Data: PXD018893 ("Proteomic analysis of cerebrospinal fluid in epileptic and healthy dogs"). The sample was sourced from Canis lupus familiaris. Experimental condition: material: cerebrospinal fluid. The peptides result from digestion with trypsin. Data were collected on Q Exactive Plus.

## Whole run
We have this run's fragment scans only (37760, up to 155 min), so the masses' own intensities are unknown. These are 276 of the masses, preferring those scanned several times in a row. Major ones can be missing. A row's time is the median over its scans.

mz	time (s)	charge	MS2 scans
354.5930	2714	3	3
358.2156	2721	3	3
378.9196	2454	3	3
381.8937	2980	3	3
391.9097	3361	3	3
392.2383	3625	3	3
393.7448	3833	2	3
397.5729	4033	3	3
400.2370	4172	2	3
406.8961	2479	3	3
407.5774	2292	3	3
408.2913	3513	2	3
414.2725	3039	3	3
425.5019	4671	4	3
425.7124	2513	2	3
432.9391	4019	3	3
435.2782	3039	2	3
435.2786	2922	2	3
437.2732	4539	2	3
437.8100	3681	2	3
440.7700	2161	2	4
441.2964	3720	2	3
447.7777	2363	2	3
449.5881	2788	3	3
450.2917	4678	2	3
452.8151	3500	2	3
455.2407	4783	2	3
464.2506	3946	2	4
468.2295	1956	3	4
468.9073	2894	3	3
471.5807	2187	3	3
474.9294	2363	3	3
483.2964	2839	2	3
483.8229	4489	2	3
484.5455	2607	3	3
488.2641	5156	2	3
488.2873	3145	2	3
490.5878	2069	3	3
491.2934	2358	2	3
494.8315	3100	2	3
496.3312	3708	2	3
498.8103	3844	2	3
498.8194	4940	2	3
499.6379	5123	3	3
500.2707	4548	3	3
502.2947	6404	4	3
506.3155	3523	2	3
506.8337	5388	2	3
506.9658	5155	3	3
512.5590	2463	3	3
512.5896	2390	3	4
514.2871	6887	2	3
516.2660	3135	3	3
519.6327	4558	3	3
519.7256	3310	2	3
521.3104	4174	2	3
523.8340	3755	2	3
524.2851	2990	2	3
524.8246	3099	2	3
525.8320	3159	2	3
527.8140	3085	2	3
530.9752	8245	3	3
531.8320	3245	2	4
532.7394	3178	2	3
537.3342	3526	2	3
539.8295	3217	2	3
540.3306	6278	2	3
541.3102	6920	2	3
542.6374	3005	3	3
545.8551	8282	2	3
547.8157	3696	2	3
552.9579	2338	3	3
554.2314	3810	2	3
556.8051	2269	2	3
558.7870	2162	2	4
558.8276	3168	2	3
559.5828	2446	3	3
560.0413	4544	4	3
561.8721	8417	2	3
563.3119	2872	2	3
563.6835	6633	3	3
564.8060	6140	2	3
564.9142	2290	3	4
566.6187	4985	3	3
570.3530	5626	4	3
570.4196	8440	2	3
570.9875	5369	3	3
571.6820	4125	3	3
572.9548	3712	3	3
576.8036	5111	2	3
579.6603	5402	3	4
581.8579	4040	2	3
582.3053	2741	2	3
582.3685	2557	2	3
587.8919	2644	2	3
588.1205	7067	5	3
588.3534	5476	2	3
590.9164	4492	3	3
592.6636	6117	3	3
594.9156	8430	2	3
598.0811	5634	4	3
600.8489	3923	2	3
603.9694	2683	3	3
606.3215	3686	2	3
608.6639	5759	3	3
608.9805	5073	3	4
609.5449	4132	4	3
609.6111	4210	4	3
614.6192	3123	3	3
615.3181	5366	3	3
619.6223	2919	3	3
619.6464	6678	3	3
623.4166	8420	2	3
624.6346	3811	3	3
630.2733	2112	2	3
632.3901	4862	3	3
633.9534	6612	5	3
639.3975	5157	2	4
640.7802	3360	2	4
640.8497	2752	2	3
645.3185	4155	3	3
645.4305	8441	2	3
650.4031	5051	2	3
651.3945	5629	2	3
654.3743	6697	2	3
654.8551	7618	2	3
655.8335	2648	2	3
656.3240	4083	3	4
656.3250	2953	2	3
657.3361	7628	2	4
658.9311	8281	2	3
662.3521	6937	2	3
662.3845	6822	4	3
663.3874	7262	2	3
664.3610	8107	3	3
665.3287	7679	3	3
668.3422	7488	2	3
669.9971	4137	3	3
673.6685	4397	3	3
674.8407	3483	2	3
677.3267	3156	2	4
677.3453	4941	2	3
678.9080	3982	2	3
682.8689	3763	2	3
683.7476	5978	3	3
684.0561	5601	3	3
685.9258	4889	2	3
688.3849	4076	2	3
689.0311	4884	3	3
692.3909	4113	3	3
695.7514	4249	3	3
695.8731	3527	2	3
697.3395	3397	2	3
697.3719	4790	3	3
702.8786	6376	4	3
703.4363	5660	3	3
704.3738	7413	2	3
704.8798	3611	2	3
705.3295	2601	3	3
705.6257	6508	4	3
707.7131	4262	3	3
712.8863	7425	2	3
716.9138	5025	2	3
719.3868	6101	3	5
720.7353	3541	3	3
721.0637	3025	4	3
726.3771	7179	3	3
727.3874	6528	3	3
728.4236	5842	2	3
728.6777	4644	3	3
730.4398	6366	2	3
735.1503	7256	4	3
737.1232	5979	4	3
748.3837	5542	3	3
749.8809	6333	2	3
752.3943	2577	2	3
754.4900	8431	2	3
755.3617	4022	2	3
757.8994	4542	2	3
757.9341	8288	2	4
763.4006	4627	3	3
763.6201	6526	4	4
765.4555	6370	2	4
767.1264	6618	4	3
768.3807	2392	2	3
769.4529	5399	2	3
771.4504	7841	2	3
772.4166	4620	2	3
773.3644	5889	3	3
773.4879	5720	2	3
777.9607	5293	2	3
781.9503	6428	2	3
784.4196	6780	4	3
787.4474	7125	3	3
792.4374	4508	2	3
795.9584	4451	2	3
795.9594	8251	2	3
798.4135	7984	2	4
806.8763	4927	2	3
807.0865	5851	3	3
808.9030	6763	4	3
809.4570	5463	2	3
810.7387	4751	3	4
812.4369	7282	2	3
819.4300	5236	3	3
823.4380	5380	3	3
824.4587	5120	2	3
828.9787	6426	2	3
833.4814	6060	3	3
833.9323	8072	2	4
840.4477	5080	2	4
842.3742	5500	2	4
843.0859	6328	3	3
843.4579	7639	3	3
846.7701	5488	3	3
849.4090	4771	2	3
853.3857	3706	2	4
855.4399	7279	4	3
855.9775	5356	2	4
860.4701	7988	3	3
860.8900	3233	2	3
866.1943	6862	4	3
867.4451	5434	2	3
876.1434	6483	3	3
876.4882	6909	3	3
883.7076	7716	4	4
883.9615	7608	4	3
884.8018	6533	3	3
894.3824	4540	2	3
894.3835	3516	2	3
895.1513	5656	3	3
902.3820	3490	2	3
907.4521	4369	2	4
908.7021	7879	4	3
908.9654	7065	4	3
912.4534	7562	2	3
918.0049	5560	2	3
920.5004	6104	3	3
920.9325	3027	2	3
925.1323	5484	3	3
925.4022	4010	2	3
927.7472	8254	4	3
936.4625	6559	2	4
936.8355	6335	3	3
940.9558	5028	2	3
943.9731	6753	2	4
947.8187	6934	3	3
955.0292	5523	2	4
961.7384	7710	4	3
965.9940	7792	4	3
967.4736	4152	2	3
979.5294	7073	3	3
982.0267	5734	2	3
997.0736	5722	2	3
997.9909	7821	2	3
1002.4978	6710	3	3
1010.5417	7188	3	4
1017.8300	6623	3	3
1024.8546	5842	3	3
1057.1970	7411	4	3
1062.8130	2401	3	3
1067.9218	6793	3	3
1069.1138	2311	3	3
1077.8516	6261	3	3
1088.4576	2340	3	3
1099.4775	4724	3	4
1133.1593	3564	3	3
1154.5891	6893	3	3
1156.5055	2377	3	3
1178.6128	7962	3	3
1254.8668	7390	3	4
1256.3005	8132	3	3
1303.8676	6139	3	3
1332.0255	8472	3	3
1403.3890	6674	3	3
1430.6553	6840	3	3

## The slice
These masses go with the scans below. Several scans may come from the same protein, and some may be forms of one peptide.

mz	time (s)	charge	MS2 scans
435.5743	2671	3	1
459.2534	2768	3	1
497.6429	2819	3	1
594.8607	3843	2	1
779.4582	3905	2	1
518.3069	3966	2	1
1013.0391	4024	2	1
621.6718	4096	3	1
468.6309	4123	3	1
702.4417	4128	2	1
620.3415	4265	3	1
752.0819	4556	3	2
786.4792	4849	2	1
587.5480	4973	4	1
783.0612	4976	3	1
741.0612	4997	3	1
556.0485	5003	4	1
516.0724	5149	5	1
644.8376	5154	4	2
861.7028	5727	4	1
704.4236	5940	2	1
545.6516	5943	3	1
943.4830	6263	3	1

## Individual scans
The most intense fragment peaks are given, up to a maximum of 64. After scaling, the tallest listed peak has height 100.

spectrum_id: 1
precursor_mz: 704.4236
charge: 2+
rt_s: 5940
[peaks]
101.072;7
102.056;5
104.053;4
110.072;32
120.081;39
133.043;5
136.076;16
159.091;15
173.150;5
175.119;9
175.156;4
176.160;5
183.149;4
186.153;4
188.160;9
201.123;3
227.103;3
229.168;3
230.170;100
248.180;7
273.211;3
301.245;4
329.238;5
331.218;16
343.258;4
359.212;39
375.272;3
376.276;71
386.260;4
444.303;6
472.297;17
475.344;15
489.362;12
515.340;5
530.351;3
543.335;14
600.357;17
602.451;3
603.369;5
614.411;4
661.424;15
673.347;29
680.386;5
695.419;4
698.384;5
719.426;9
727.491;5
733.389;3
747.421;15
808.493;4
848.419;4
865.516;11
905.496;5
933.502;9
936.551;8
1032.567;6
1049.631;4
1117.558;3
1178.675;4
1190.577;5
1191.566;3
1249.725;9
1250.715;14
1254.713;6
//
ID: (+229.16)-ELAGFWVK(+229.16) 99%
Annotated peaks: 102.056: imm(E), 120.081: imm(F), 159.091: imm(W), 230.170: intact tag, 331.218: a1, 359.212: b1, 376.276: y1, 444.303: a2, 472.297: b2, 475.344: y2, 515.340: a3, 543.335: b3, 600.357: b4, 661.424: y3, 695.419: p-18^2, 719.426: a5, 747.421: b5, 808.493: y4, 865.516: y5, 933.502: b6, 936.551: y6, 1032.567: b7, 1049.631: y7

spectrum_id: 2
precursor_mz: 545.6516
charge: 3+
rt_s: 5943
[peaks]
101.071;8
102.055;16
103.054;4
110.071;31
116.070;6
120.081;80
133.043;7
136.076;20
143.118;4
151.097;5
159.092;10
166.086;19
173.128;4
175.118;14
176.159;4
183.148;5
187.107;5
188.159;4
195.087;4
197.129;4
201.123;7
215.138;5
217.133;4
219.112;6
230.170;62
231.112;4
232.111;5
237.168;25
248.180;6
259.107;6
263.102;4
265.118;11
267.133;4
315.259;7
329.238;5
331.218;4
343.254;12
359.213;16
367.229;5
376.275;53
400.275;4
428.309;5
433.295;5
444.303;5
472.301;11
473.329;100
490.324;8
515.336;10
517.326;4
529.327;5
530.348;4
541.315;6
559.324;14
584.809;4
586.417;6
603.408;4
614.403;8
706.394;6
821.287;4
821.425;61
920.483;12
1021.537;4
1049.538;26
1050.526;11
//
ID: (+229.16)-EISFDVEIPK(+229.16) 99%
Annotated peaks: 102.055: imm(E), 120.081: imm(F), 173.128: internal-IS-28, 201.123: internal-IS, 230.170: intact tag, 237.168: y2^2, 263.102: internal-FD, 331.218: a1, 359.213: b1, 376.275: y1, 444.303: a2, 472.301: b2, 473.329: y2, 541.315: b3-18, 559.324: b3, 586.417: y3, 706.394: b4, 821.425: b5, 920.483: b6, 1021.537: a7, 1049.538: b7

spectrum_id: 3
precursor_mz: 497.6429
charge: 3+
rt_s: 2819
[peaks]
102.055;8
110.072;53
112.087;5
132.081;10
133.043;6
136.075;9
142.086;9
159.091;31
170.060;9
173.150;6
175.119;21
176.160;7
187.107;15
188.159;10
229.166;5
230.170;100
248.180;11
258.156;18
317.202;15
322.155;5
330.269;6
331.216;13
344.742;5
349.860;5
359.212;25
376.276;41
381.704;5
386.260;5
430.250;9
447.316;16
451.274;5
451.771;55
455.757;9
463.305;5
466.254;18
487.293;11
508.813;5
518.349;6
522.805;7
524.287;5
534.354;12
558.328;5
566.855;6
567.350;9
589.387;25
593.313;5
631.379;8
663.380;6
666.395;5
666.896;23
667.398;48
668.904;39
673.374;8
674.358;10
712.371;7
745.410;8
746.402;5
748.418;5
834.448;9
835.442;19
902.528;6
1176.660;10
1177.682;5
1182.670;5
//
ID: (+229.16)-EK(+229.16)ADAAAK(+229.16) 99%
Annotated peaks: 102.055: imm(E), 230.170: intact tag, 331.216: a1, 359.212: b1, 376.276: y1, 447.316: y2, 451.771: b4^2, 487.293: b5^2, 518.349: y3, 522.805: b6^2, 558.328: b7^2, 566.855: y7^2, 589.387: y4, 902.528: b4

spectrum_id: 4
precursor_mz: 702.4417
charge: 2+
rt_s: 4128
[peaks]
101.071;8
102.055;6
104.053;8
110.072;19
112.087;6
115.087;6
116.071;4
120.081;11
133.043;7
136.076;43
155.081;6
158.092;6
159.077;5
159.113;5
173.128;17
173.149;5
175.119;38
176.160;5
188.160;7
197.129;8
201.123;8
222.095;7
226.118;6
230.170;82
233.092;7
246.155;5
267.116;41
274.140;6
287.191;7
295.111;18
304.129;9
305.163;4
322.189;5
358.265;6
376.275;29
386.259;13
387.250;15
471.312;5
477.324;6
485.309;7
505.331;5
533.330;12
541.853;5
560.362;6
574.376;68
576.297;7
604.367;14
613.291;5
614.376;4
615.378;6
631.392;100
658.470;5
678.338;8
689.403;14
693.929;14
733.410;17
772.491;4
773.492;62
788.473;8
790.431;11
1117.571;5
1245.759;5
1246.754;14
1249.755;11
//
ID: (+229.16)-AK(+229.16)DPVLFR 95%
Annotated peaks: 112.087: imm(R-17), 120.081: imm(F), 158.092: y1-17, 175.119: y1, 230.170: intact tag, 305.163: y2-17, 322.189: y2, 485.309: b5^2, 541.853: b6^2, 631.392: y5, 658.470: b2, 693.929: p-17^2, 773.492: b3

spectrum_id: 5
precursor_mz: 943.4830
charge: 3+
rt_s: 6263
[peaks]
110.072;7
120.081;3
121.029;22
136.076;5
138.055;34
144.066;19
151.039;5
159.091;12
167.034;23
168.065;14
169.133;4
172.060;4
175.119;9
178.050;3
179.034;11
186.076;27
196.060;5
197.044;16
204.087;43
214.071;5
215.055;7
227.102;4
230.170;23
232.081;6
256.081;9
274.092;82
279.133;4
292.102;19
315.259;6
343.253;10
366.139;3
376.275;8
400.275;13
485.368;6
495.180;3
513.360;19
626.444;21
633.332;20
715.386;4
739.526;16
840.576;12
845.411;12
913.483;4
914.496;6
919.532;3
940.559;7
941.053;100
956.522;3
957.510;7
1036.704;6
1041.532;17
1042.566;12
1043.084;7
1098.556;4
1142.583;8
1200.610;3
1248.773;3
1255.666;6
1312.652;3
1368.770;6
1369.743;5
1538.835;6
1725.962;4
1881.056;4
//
ID: (+229.16)-LGILITPVPDSQAATR + O-linked sugar of composition HexNAc1Hex1NeuAc2 (+947.323 Da) (site open) 90%
Annotated peaks: 138.055: oxonium HexNAc fragment, 144.066: oxonium HexNAc fragment, 168.065: oxonium HexNAc-2H2O, 175.119: y1, 186.076: oxonium HexNAc-H2O, 204.087: oxonium HexNAc, 230.170: intact tag, 274.092: oxonium NeuAc-H2O, 292.102: oxonium NeuAc, 315.259: a1, 343.253: b1, 366.139: oxonium HexHexNAc, 400.275: b2, 485.368: a3, 513.360: b3, 626.444: b4, 633.332: y6, 739.526: b5, 840.576: b6, 845.411: y8, 941.053: Y0^2, 1036.704: b8, 1041.532: y10, 1142.583: y11, 1248.773: b10, 1255.666: y12

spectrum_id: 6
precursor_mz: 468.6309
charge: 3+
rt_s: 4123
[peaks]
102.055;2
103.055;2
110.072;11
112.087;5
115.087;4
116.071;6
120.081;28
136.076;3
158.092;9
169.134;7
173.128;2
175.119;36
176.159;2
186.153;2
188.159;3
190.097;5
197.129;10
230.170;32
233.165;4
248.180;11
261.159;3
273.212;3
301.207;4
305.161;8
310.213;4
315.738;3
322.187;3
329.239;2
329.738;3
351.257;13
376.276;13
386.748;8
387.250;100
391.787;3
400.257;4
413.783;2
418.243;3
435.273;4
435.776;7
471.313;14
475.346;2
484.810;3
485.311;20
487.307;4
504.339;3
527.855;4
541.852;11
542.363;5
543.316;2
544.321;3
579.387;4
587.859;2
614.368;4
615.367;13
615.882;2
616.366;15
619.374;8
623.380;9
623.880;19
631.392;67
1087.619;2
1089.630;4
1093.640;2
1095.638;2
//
Same neutral mass as scan 4, at another charge and at about the same time. Shared peaks include that scan's b5^2, b6^2, y1, y2 and y5.
ID: (+229.16)-AK(+229.16)DPVLFR 99%
Annotated peaks: 112.087: imm(R-17), 120.081: imm(F), 158.092: y1-17, 169.134: internal-PV-28, 175.119: y1, 197.129: internal-PV, 230.170: intact tag, 233.165: internal-LF-28, 261.159: internal-LF, 273.212: a1, 301.207: b1, 305.161: y2-17, 310.213: internal-PVL, 322.187: y2, 329.738: b2^2, 387.250: b3^2, 418.243: y3-17, 435.273: y3, 435.776: b4^2, 485.311: b5^2, 541.852: b6^2, 614.368: y5-17, 631.392: y5

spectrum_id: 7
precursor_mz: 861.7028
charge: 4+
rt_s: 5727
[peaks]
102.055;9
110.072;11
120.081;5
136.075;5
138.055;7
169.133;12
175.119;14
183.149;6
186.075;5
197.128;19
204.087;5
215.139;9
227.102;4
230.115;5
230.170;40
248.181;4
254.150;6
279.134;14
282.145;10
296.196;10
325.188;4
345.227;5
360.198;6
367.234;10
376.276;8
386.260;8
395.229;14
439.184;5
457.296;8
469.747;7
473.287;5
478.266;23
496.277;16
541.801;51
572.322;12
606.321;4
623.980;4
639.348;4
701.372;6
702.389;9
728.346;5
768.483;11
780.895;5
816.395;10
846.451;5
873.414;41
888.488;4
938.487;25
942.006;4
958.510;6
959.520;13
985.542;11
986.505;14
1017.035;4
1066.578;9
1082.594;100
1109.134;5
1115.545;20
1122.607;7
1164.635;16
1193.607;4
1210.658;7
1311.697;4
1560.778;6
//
ID: (+229.16)-GVADEDGLEPVVDK(+229.16)PPEDALPLEMVGHR via the M+1 peak 99%
Annotated peaks: 102.055: imm(E), 110.072: imm(H), 175.119: y1, 230.170: intact tag, 296.196: internal-PVV, 386.260: b2, 439.184: internal-PPED, 457.296: b3, 469.747: y8^2, 572.322: b4, 701.372: b5, 728.346: y6, 768.483: internal-PVVDK(+229.16), 780.895: y14^2, 816.395: b6, 873.414: b7, 938.487: y8, 942.006: b14^2, 958.510: a8, 959.520: y15^2, 986.505: b8, 1017.035: y16^2, 1066.578: y17^2, 1115.545: b9, 1122.607: y10, 1164.635: y19^2, 1560.778: y14

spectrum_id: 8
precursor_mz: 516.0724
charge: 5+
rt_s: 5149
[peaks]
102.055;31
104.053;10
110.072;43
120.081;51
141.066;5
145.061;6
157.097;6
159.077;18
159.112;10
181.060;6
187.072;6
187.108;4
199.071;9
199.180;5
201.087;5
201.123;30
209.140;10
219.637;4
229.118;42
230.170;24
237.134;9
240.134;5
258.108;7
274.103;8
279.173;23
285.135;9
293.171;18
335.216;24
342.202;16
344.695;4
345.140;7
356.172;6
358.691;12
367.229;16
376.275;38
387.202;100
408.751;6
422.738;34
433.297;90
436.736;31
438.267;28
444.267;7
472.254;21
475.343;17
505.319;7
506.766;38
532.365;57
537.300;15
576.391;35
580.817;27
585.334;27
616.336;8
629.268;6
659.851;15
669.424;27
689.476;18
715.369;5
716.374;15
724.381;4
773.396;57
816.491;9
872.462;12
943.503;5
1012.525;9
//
ID: (+229.16)-HAFMGVASVESASGEAFHVGK(+229.16) 99%
Annotated peaks: 102.055: imm(E), 104.053: imm(M), 110.072: imm(H), 120.081: imm(F), 141.066: internal-AS-18, 145.061: internal-SG, 157.097: internal-GV, 159.077: internal-AS, 159.112: internal-SV-28, 187.072: internal-GE, 187.108: internal-SV, 201.087: internal-EA, 201.123: internal-VE-28, 209.140: internal-HV-28, 219.637: b2^2, 229.118: internal-VE, 230.170: intact tag, 237.134: internal-HV, 258.108: internal-GEA, 274.103: internal-SGE, 285.135: internal-FH, 293.171: b3^2, 335.216: y4^2, 345.140: internal-ASGE, 356.172: internal-AFH, 358.691: b4^2, 367.229: b1, 376.275: y1, 387.202: b5^2, 408.751: y5^2, 433.297: y2, 436.736: b6^2, 438.267: b2, 444.267: y6^2, 472.254: b7^2, 506.766: b8-18^2, 532.365: y3, 537.300: y8^2, 580.817: y9^2, 585.334: b3, 616.336: y10^2, 659.851: y11^2, 669.424: y4, 715.369: y12-18^2, 716.374: b4, 773.396: b5, 816.491: y5, 872.462: b6, 943.503: b7, 1012.525: b8-18

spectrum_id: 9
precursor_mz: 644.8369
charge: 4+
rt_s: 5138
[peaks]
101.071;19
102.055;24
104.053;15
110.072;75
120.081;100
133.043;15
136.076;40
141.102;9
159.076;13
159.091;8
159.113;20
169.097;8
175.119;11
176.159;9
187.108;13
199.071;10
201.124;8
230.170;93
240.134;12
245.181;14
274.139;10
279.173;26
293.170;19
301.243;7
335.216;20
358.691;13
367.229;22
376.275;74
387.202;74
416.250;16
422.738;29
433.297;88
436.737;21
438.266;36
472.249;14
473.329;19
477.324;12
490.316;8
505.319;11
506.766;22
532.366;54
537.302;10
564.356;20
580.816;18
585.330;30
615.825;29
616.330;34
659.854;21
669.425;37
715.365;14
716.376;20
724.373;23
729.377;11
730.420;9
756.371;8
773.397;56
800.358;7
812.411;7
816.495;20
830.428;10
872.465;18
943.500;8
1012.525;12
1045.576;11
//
The same neutral mass as scan 8, in a different charge state and at about the same time. Shared peaks include that scan's y3, y4, y4^2, y5, y8^2, y9^2, y10^2 and y11^2.
ID: (+229.16)-HAFMGVASVESASGEAFHVGK(+229.16) 99%
Annotated peaks: 102.055: imm(E), 104.053: imm(M), 110.072: imm(H), 120.081: imm(F), 159.076: internal-AS, 159.113: internal-SV-28, 169.097: internal-SV-18, 187.108: internal-SV, 230.170: intact tag, 293.170: b3^2, 335.216: y4^2, 358.691: b4^2, 367.229: b1, 376.275: y1, 387.202: b5^2, 433.297: y2, 436.737: b6^2, 438.266: b2, 506.766: b8-18^2, 532.366: y3, 537.302: y8^2, 580.816: y9^2, 585.330: b3, 616.330: y10^2, 659.854: y11^2, 669.425: y4, 716.376: b4, 724.373: y12^2, 773.397: b5, 816.495: y5, 872.465: b6, 943.500: b7, 1012.525: b8-18

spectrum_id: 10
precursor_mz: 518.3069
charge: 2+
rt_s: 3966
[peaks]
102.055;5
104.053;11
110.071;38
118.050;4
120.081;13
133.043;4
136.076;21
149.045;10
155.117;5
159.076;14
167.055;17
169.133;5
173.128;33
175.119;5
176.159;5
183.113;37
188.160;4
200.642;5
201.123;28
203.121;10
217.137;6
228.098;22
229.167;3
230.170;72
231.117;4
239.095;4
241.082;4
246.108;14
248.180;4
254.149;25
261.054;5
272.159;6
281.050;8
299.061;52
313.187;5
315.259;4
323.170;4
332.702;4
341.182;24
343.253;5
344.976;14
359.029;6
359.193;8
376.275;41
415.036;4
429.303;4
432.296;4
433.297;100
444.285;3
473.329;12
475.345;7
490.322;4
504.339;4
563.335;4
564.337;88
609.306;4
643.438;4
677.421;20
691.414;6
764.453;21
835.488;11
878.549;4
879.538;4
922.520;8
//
ID: ISASLMGK(+229.16) 99%
Annotated peaks: 104.053: imm(M), 159.076: internal-SA, 173.128: a2, 183.113: b2-18, 201.123: b2, 228.098: internal-SAS-18, 230.170: intact tag, 246.108: internal-SAS, 254.149: b3-18, 272.159: b3, 341.182: b4-18, 359.193: b4, 376.275: y1, 433.297: y2, 564.337: y3, 677.421: y4, 764.453: y5, 835.488: y6, 922.520: y7

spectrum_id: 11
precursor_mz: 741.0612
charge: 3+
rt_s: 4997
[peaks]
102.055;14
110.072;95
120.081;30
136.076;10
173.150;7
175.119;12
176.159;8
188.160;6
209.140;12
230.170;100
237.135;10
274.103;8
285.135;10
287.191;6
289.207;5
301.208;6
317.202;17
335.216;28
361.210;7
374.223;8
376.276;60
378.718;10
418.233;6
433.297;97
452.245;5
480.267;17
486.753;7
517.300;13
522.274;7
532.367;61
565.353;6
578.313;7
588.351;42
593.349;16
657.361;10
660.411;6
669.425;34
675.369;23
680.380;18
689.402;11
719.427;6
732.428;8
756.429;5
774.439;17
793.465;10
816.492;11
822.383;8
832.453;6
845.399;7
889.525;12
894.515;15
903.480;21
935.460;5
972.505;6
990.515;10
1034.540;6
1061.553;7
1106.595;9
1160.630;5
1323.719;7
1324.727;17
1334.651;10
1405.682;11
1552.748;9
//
Compared with scan 9, this peptide measures about 355.16 Da lighter. Recurring here: scan 9's y1, y2, y3, y4, y4^2 and y5. Shifted by that mass: that scan's b4 to 361.210 (b1 here), b5 to 418.233 (b2 here), b6 to 517.300 (b3 here).
ID: (+229.16)-MGVASVESASGEAFHVGK(+229.16) 99%
Annotated peaks: 102.055: imm(E), 110.072: imm(H), 120.081: imm(F), 209.140: internal-HV-28, 230.170: intact tag, 237.135: internal-HV, 274.103: internal-SGE, 285.135: internal-FH, 335.216: y4^2, 361.210: b1, 376.276: y1, 418.233: b2, 433.297: y2, 517.300: b3, 532.367: y3, 657.361: b5-18, 669.425: y4, 675.369: b5, 756.429: b6-18, 774.439: b6, 816.492: y5, 903.480: b7, 972.505: b8-18, 990.515: b8, 1061.553: b9, 1160.630: y9, 1334.651: b12, 1405.682: b13, 1552.748: b14

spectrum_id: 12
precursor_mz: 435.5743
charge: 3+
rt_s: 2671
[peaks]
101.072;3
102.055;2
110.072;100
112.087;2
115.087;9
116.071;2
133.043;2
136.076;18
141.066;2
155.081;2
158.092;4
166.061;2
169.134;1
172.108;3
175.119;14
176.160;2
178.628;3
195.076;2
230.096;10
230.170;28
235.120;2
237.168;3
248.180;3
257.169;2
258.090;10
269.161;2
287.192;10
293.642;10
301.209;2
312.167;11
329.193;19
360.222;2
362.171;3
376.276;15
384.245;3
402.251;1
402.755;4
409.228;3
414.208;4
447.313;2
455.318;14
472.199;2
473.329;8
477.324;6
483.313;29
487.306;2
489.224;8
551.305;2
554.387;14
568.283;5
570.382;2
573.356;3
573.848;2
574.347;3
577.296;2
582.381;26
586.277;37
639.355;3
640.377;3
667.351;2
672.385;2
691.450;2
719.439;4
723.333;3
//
ID: (+229.16)-GPVVHPC(+57.02)PGR 99%
Annotated peaks: 110.072: imm(H), 112.087: imm(R-17), 133.043: imm(C(cam)), 155.081: internal-PG, 158.092: y1-17, 175.119: y1, 230.096: internal-PC(+57.02)-28, 230.170: intact tag, 235.120: internal-HP, 258.090: internal-PC(+57.02), 287.192: b1, 293.642: y5^2, 312.167: y3-17, 329.193: y3, 360.222: b5^2, 362.171: y6^2, 384.245: b2, 455.318: a3, 472.199: y4-17, 483.313: b3, 489.224: y4, 554.387: a4, 582.381: b4, 586.277: y5, 719.439: b5, 723.333: y6

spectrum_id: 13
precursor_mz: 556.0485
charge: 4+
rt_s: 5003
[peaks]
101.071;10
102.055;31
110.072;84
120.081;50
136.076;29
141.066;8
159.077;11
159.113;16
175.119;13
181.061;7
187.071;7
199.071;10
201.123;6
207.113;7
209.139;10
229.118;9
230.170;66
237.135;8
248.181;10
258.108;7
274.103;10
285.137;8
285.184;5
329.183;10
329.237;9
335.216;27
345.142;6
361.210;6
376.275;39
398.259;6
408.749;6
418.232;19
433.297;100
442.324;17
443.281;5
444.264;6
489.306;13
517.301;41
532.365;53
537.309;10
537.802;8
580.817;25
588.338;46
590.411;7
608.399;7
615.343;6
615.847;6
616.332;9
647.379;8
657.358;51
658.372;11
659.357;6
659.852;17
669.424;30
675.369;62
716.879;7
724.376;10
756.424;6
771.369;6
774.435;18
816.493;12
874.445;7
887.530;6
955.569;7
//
Same neutral mass as scan 11, in a different charge state and at about the same time. The peaks in common include that scan's b5, b6, y1, y2, y3, y4, y4^2 and y5.
ID: (+229.16)-MGVASVESASGEAFHVGK(+229.16) 99%
Annotated peaks: 102.055: imm(E), 110.072: imm(H), 120.081: imm(F), 141.066: internal-AS-18, 159.077: internal-AS, 187.071: internal-GE, 201.123: internal-VE-28, 209.139: internal-HV-28, 229.118: internal-VE, 230.170: intact tag, 237.135: internal-HV, 258.108: internal-GEA, 274.103: internal-SGE, 285.137: internal-FH, 335.216: y4^2, 345.142: internal-ASGE, 361.210: b1, 376.275: y1, 408.749: y5^2, 418.232: b2, 433.297: y2, 444.264: y6^2, 489.306: a3, 517.301: b3, 532.365: y3, 580.817: y9^2, 588.338: b4, 616.332: y10^2, 647.379: a5, 657.358: b5-18, 659.852: y11^2, 669.424: y4, 675.369: b5, 724.376: y12^2, 756.424: b6-18, 774.435: b6, 816.493: y5, 887.530: y6

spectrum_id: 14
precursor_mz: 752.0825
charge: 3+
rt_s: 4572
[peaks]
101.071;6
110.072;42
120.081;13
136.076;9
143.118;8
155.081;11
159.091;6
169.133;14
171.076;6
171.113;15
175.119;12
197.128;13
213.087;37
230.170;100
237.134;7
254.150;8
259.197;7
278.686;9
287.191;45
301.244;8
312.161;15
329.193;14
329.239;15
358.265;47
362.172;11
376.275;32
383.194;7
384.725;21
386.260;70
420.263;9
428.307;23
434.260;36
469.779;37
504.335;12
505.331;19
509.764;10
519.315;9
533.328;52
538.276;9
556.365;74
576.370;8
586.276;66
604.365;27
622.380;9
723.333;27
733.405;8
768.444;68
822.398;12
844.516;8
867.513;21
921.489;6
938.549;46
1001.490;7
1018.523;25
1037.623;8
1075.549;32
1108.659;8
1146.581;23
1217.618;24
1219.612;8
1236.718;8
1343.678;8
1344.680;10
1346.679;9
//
Compared with scan 12, this peptide measures about 949.52 Da heavier. The peaks in common include scan 12's y1, y3, y5, y6 and y6^2. Shifted by that mass: that scan's b1 to 1236.718 (b11 here).
ID: (+229.16)-VVQPDVAVAAGPVVHPC(+57.02)PGR 99%
Annotated peaks: 101.071: imm(Q), 110.072: imm(H), 143.118: internal-VA-28, 155.081: internal-GP, 169.133: internal-PV-28, 171.113: internal-VA, 175.119: y1, 197.128: internal-PV, 213.087: internal-PD, 230.170: intact tag, 237.134: internal-VH, 254.150: internal-GPV, 301.244: a1, 329.193: y3, 329.239: b1, 362.172: y6^2, 383.194: internal-PDVA, 428.307: b2, 509.764: y9^2, 538.276: y10^2, 556.365: b3, 586.276: y5, 723.333: y6, 768.444: b5, 822.398: y7, 867.513: b6, 938.549: b7, 1001.490: y9-17, 1018.523: y9, 1037.623: b8, 1075.549: y10, 1108.659: b9, 1146.581: y11, 1217.618: y12, 1236.718: b11

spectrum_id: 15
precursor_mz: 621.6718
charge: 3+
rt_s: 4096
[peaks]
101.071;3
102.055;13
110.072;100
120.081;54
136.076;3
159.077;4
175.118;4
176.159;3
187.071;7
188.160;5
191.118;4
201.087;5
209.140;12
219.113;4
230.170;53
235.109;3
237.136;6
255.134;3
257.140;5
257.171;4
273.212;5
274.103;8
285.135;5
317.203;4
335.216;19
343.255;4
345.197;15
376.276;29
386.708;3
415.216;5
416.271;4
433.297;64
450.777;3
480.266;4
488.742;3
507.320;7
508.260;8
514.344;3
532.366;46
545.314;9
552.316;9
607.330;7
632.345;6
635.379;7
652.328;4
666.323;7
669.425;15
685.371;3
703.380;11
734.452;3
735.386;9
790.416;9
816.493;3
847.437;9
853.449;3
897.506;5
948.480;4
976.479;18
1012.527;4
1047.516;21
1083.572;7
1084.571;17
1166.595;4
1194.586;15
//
Against scan 11, this peptide measures about 358.17 Da lighter. Recurring here: that scan's y1, y2, y3, y4, y4^2 and y5. Moved by the same mass: that scan's b5 to 317.203 (b1 here), b6 to 416.271 (b2 here), b7 to 545.314 (b3 here), b8 to 632.345 (b4 here), b9 to 703.380 (b5 here).
ID: (+229.16)-SVESASGEAFHVGK(+229.16) 99%
Annotated peaks: 102.055: imm(E), 110.072: imm(H), 120.081: imm(F), 159.077: internal-SA, 187.071: internal-GE, 191.118: internal-AF-28, 201.087: internal-EA, 209.140: internal-HV-28, 219.113: internal-AF, 230.170: intact tag, 237.136: internal-HV, 257.140: internal-FH-28, 274.103: internal-SGE, 285.135: internal-FH, 317.203: b1, 335.216: y4^2, 376.276: y1, 416.271: b2, 433.297: y2, 532.366: y3, 545.314: b3, 607.330: y10-18^2, 632.345: b4, 666.323: b11^2, 669.425: y4, 685.371: b5-18, 703.380: b5, 790.416: b6, 816.493: y5, 847.437: b7, 948.480: a8, 976.479: b8, 1047.516: b9, 1166.595: a10, 1194.586: b10

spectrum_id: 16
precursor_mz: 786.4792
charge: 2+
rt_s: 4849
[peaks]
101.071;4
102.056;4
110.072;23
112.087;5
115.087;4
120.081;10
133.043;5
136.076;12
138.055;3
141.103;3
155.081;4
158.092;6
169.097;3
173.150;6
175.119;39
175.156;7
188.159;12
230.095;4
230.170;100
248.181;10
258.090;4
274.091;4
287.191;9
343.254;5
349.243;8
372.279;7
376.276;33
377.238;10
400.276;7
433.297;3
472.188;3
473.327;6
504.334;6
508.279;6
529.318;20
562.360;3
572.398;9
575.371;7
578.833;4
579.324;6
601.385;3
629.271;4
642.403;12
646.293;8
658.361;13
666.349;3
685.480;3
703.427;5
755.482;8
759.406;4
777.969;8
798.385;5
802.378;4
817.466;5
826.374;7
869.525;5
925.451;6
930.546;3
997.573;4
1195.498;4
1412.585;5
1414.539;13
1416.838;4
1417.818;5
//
ID: (+229.16)-GIEILNQAQK(+229.16) 99%
Annotated peaks: 101.071: imm(Q), 102.056: imm(E), 230.170: intact tag, 287.191: b1, 372.279: a2, 376.276: y1, 400.276: b2, 504.334: y2, 529.318: b3, 575.371: y3, 642.403: b4, 703.427: y4, 755.482: b5, 777.969: p-17^2, 817.466: y5, 869.525: b6, 930.546: y6, 997.573: b7

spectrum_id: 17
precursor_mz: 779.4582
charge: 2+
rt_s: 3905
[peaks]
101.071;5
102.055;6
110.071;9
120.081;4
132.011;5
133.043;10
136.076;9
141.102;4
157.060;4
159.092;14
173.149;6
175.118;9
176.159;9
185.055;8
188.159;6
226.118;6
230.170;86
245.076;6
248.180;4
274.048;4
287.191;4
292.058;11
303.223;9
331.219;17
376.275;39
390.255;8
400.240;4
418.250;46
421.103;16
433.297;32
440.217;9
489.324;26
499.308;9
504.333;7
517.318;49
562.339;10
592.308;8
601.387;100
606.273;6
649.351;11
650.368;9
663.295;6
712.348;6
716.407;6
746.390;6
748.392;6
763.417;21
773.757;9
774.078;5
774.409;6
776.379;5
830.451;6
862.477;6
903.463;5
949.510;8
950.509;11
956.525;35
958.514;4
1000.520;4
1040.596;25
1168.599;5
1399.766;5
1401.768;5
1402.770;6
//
ID: (+229.16)-TSVPLNDPQK(+229.16) via the M+1 peak 99%
Annotated peaks: 101.071: imm(Q), 226.118: internal-PQ, 230.170: intact tag, 303.223: a1, 331.219: b1, 376.275: y1, 390.255: a2, 400.240: b2-18, 418.250: b2, 440.217: internal-PLND, 489.324: a3, 499.308: b3-18, 504.333: y2, 517.318: b3, 601.387: y3, 716.407: y4, 830.451: y5, 956.525: b7, 1040.596: y7

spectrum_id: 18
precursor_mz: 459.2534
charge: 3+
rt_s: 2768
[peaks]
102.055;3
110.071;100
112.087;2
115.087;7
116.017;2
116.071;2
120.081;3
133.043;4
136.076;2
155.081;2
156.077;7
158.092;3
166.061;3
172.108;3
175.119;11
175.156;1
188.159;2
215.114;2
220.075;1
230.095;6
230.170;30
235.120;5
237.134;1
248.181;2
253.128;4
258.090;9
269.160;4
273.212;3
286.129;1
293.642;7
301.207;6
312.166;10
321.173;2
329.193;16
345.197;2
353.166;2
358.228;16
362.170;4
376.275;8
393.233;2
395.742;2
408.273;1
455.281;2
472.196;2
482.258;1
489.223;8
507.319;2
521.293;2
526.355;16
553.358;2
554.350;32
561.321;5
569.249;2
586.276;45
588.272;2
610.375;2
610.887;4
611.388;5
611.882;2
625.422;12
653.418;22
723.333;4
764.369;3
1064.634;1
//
Against scan 12, this peptide measures about 71.04 Da heavier. The peaks in common include scan 12's y1, y3, y4, y5, y5^2, y6 and y6^2. Moved by the same mass, divided by the ion's charge: that scan's b1 to 358.228 (b2 here), b2 to 455.281 (b3 here), b3 to 554.350 (b4 here), b4 to 653.418 (b5 here), b5^2 to 395.742 (b6^2 here).
ID: (+229.16)-AGPVVHPC(+57.02)PGR 99%
Annotated peaks: 110.071: imm(H), 112.087: imm(R-17), 133.043: imm(C(cam)), 155.081: internal-GP, 158.092: y1-17, 175.119: y1, 215.114: y2-17, 230.095: internal-PC(+57.02)-28, 230.170: intact tag, 235.120: internal-HP, 237.134: internal-VH, 258.090: internal-PC(+57.02), 273.212: a1, 293.642: y5^2, 301.207: b1, 312.166: y3-17, 329.193: y3, 358.228: b2, 362.170: y6^2, 395.742: b6^2, 455.281: b3, 472.196: y4-17, 489.223: y4, 526.355: a4, 554.350: b4, 569.249: y5-17, 586.276: y5, 625.422: a5, 653.418: b5, 723.333: y6

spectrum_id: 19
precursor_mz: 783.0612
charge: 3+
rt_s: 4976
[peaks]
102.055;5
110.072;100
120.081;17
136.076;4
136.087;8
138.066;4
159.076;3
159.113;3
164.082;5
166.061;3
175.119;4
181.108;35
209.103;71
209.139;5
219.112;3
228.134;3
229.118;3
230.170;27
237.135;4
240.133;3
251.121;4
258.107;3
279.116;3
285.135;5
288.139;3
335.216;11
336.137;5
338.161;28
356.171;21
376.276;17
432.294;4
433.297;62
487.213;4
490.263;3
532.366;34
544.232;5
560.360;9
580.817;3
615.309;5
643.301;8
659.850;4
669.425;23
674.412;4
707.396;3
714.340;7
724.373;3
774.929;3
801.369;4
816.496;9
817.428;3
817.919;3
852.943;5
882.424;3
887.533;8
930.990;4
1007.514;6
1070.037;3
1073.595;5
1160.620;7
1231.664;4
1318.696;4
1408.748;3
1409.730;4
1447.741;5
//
Compared with scan 9, this peptide measures about 229.16 Da lighter. The peaks in common include scan 9's y2, y3, y4, y4^2, y5, y9^2, y11^2 and y12^2. Shifted by that mass: scan 9's b2 to 209.103, b3 to 356.171, b4 to 487.213, b5 to 544.232, b6 to 643.301.
ID: HAFMGVASVESASGEAFHVGK(+229.16) 99%
Annotated peaks: 102.055: imm(E), 110.072: imm(H), 120.081: imm(F), 159.076: internal-AS, 181.108: a2, 209.103: b2, 209.139: internal-HV-28, 219.112: internal-AF, 228.134: internal-GVA, 229.118: internal-VE, 230.170: intact tag, 237.135: internal-HV, 251.121: internal-FM-28, 258.107: internal-GEA, 279.116: internal-FM, 285.135: internal-FH, 288.139: internal-MGV, 335.216: y4^2, 336.137: internal-FMG, 338.161: b3-18, 356.171: b3, 376.276: y1, 433.297: y2, 487.213: b4, 532.366: y3, 544.232: b5, 580.817: y9^2, 615.309: a6, 643.301: b6, 659.850: y11^2, 669.425: y4, 714.340: b7, 724.373: y12^2, 801.369: b8, 816.496: y5, 817.428: y14^2, 852.943: y15^2, 882.424: b9-18, 887.533: y6, 930.990: y17^2, 1070.037: y19^2, 1073.595: y8, 1160.620: y9, 1231.664: y10, 1318.696: y11, 1447.741: y12

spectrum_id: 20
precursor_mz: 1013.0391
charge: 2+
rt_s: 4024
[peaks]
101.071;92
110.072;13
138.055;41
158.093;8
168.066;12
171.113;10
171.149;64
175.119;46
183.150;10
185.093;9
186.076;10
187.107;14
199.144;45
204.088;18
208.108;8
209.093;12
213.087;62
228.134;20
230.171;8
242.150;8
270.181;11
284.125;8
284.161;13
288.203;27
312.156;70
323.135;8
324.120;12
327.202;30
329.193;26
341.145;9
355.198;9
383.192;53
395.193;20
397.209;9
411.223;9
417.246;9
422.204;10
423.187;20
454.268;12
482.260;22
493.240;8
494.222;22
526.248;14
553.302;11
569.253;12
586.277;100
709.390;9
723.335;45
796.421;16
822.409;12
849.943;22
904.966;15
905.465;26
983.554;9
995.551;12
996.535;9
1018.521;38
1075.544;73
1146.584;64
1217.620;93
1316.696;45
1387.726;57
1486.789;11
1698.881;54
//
Against scan 14, this peptide measures about 229.16 Da lighter. Recurring here: that scan's y3, y5, y6, y7, y9, y10, y11 and y12. Shifted by that mass: scan 14's b2 to 199.144, b3 to 327.202, b7 to 709.390.
ID: VVQPDVAVAAGPVVHPC(+57.02)PGR 99%
Annotated peaks: 101.071: imm(Q), 110.072: imm(H), 158.093: y1-17, 171.113: internal-VA, 171.149: a2, 175.119: y1, 185.093: internal-PD-28, 199.144: b2, 213.087: internal-PD, 228.134: internal-VQ, 242.150: internal-AVA, 270.181: internal-VAV, 312.156: internal-PDV, 327.202: b3, 329.193: y3, 341.145: internal-QPD, 383.192: internal-PDVA, 482.260: internal-PDVAV, 494.222: internal-VHPC(+57.02), 553.302: internal-PDVAVA, 569.253: y5-17, 586.277: y5, 709.390: b7, 723.335: y6, 822.409: y7, 849.943: y17^2, 904.966: y18-18^2, 905.465: y18-17^2, 1018.521: y9, 1075.544: y10, 1146.584: y11, 1217.620: y12, 1316.696: y13, 1387.726: y14, 1486.789: y15, 1698.881: y17

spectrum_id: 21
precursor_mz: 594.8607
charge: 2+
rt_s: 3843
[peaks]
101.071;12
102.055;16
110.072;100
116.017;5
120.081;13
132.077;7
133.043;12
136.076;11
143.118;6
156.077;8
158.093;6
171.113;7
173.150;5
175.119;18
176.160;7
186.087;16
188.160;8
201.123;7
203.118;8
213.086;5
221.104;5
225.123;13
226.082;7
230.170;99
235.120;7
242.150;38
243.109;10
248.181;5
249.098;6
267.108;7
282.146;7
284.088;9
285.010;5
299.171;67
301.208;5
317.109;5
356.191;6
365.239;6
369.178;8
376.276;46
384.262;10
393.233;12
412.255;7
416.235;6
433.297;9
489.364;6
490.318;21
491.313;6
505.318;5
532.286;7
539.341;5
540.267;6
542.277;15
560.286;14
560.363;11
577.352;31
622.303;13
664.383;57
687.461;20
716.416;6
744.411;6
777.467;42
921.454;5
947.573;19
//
ID: IQGILSSGGK(+229.16) 99%
Annotated peaks: 101.071: imm(Q), 225.123: b2-17, 230.170: intact tag, 242.150: b2, 282.146: b3-17, 299.171: b3, 376.276: y1, 384.262: a4, 412.255: b4, 433.297: y2, 490.318: y3, 577.352: y4, 664.383: y5, 777.467: y6, 947.573: y8

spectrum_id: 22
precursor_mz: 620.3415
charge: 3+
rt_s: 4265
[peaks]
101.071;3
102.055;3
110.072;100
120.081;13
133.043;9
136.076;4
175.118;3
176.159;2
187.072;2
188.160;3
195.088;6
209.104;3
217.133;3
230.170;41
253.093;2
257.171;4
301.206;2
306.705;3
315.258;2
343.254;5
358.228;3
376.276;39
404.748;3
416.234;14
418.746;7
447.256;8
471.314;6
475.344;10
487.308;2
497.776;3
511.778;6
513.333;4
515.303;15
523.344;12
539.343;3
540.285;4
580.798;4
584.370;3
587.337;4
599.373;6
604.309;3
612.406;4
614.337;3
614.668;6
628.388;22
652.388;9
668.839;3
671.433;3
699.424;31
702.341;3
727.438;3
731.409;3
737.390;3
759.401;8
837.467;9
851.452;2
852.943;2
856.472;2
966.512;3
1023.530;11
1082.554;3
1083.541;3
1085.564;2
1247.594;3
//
ID: (+229.16)-ADVLAHGEGQEFK(+229.16) 99%
Annotated peaks: 101.071: imm(Q), 102.055: imm(E), 110.072: imm(H), 120.081: imm(F), 187.072: internal-GE, 195.088: internal-HG, 209.104: internal-AH, 230.170: intact tag, 301.206: b1, 376.276: y1, 416.234: b2, 418.746: b6^2, 447.256: b7^2, 487.308: a3, 511.778: b8^2, 515.303: b3, 523.344: y2, 540.285: b9^2, 580.798: y8^2, 614.337: p-18^3, 614.668: p-17^3, 628.388: b4, 652.388: y3, 668.839: b11^2, 671.433: a5, 699.424: b5, 837.467: y5, 966.512: y6, 1023.530: y7

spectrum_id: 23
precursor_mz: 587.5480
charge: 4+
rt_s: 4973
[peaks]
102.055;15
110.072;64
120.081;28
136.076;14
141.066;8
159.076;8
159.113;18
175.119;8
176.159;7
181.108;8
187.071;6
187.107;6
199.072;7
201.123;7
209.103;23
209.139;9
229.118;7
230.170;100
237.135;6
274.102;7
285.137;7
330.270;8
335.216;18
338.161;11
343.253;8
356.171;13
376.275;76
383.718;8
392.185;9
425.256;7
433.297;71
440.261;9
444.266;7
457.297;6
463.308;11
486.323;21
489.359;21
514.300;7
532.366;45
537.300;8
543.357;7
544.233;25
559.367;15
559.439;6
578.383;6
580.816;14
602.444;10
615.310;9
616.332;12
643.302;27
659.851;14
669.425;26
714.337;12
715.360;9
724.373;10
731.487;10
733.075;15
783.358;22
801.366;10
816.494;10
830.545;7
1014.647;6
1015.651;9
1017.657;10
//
Same neutral mass as scan 19, at another charge and at about the same time. Shared peaks include that scan's y2, y3, y4, y4^2, y5, y9^2, y11^2 and y12^2.
ID: HAFMGVASVESASGEAFHVGK(+229.16) 99%
Annotated peaks: 102.055: imm(E), 110.072: imm(H), 120.081: imm(F), 141.066: internal-AS-18, 159.076: internal-AS, 159.113: internal-SV-28, 181.108: a2, 187.071: internal-GE, 187.107: internal-SV, 201.123: internal-VE-28, 209.103: b2, 209.139: internal-HV-28, 229.118: internal-VE, 230.170: intact tag, 237.135: internal-HV, 274.102: internal-SGE, 285.137: internal-FH, 335.216: y4^2, 338.161: b3-18, 356.171: b3, 376.275: y1, 392.185: b8-18^2, 433.297: y2, 444.266: y6^2, 532.366: y3, 537.300: y8^2, 544.233: b5, 580.816: y9^2, 615.310: a6, 616.332: y10^2, 643.302: b6, 659.851: y11^2, 669.425: y4, 714.337: b7, 715.360: y12-18^2, 724.373: y12^2, 783.358: b8-18, 801.366: b8, 816.494: y5

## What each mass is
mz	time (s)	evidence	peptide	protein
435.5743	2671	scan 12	(+229.16)-GPVVHPC(+57.02)PGR	AHSG
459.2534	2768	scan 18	(+229.16)-AGPVVHPC(+57.02)PGR	AHSG
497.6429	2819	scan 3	(+229.16)-EK(+229.16)ADAAAK(+229.16)	ITIH1
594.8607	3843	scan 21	IQGILSSGGK(+229.16)	GM2A
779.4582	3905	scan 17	(+229.16)-TSVPLNDPQK(+229.16) via the M+1 peak	GM2A
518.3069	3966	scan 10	ISASLMGK(+229.16)	GM2A
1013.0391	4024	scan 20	VVQPDVAVAAGPVVHPC(+57.02)PGR	AHSG
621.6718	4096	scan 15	(+229.16)-SVESASGEAFHVGK(+229.16)	AHSG
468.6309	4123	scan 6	(+229.16)-AK(+229.16)DPVLFR	GM2A
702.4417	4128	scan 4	(+229.16)-AK(+229.16)DPVLFR	GM2A
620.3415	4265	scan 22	(+229.16)-ADVLAHGEGQEFK(+229.16)	ITIH1
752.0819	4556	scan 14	(+229.16)-VVQPDVAVAAGPVVHPC(+57.02)PGR	AHSG
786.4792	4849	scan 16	(+229.16)-GIEILNQAQK(+229.16)	ITIH1
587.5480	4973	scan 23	HAFMGVASVESASGEAFHVGK(+229.16)	AHSG
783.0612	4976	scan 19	HAFMGVASVESASGEAFHVGK(+229.16)	AHSG
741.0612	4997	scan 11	(+229.16)-MGVASVESASGEAFHVGK(+229.16)	AHSG
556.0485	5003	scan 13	(+229.16)-MGVASVESASGEAFHVGK(+229.16)	AHSG
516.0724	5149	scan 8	(+229.16)-HAFMGVASVESASGEAFHVGK(+229.16)	AHSG
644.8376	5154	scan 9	(+229.16)-HAFMGVASVESASGEAFHVGK(+229.16)	AHSG
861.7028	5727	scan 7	(+229.16)-GVADEDGLEPVVDK(+229.16)PPEDALPLEMVGHR via the M+1 peak	ITIH1
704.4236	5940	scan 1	(+229.16)-ELAGFWVK(+229.16)	GM2A
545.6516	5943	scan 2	(+229.16)-EISFDVEIPK(+229.16)	ITIH1
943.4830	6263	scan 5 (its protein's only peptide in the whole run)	(+229.16)-LGILITPVPDSQAATR plus O-linked sugar of composition HexNAc1Hex1NeuAc2 (+947.323 Da), site not determined	CX3CL1 (rests on one peptide)

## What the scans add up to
- Scans 1, 4, 6, 10, 17 and 21: 5 peptides of Ganglioside GM2 activator (GM2A, A0A8C0QF58). These scans cover residues 45-52, 75-84, 92-99, 173-182 and 189-196 of its 196 residues.
- Scans 2, 3, 7, 16 and 22: 5 peptides of Inter-alpha-trypsin inhibitor heavy chain H1 (ITIH1, A0A8I3Q1V1). These scans cover residues 83-92, 376-385, 524-536, 584-591 and 612-639 of its 910 residues.
- Scans 8, 9, 11, 12, 13, 14, 15, 18, 19, 20 and 23: 6 peptides of Alpha-2-HS-glycoprotein (AHSG, A0A8C0P2U0). These scans cover residues 316-336 and 340-359 of its 365 residues.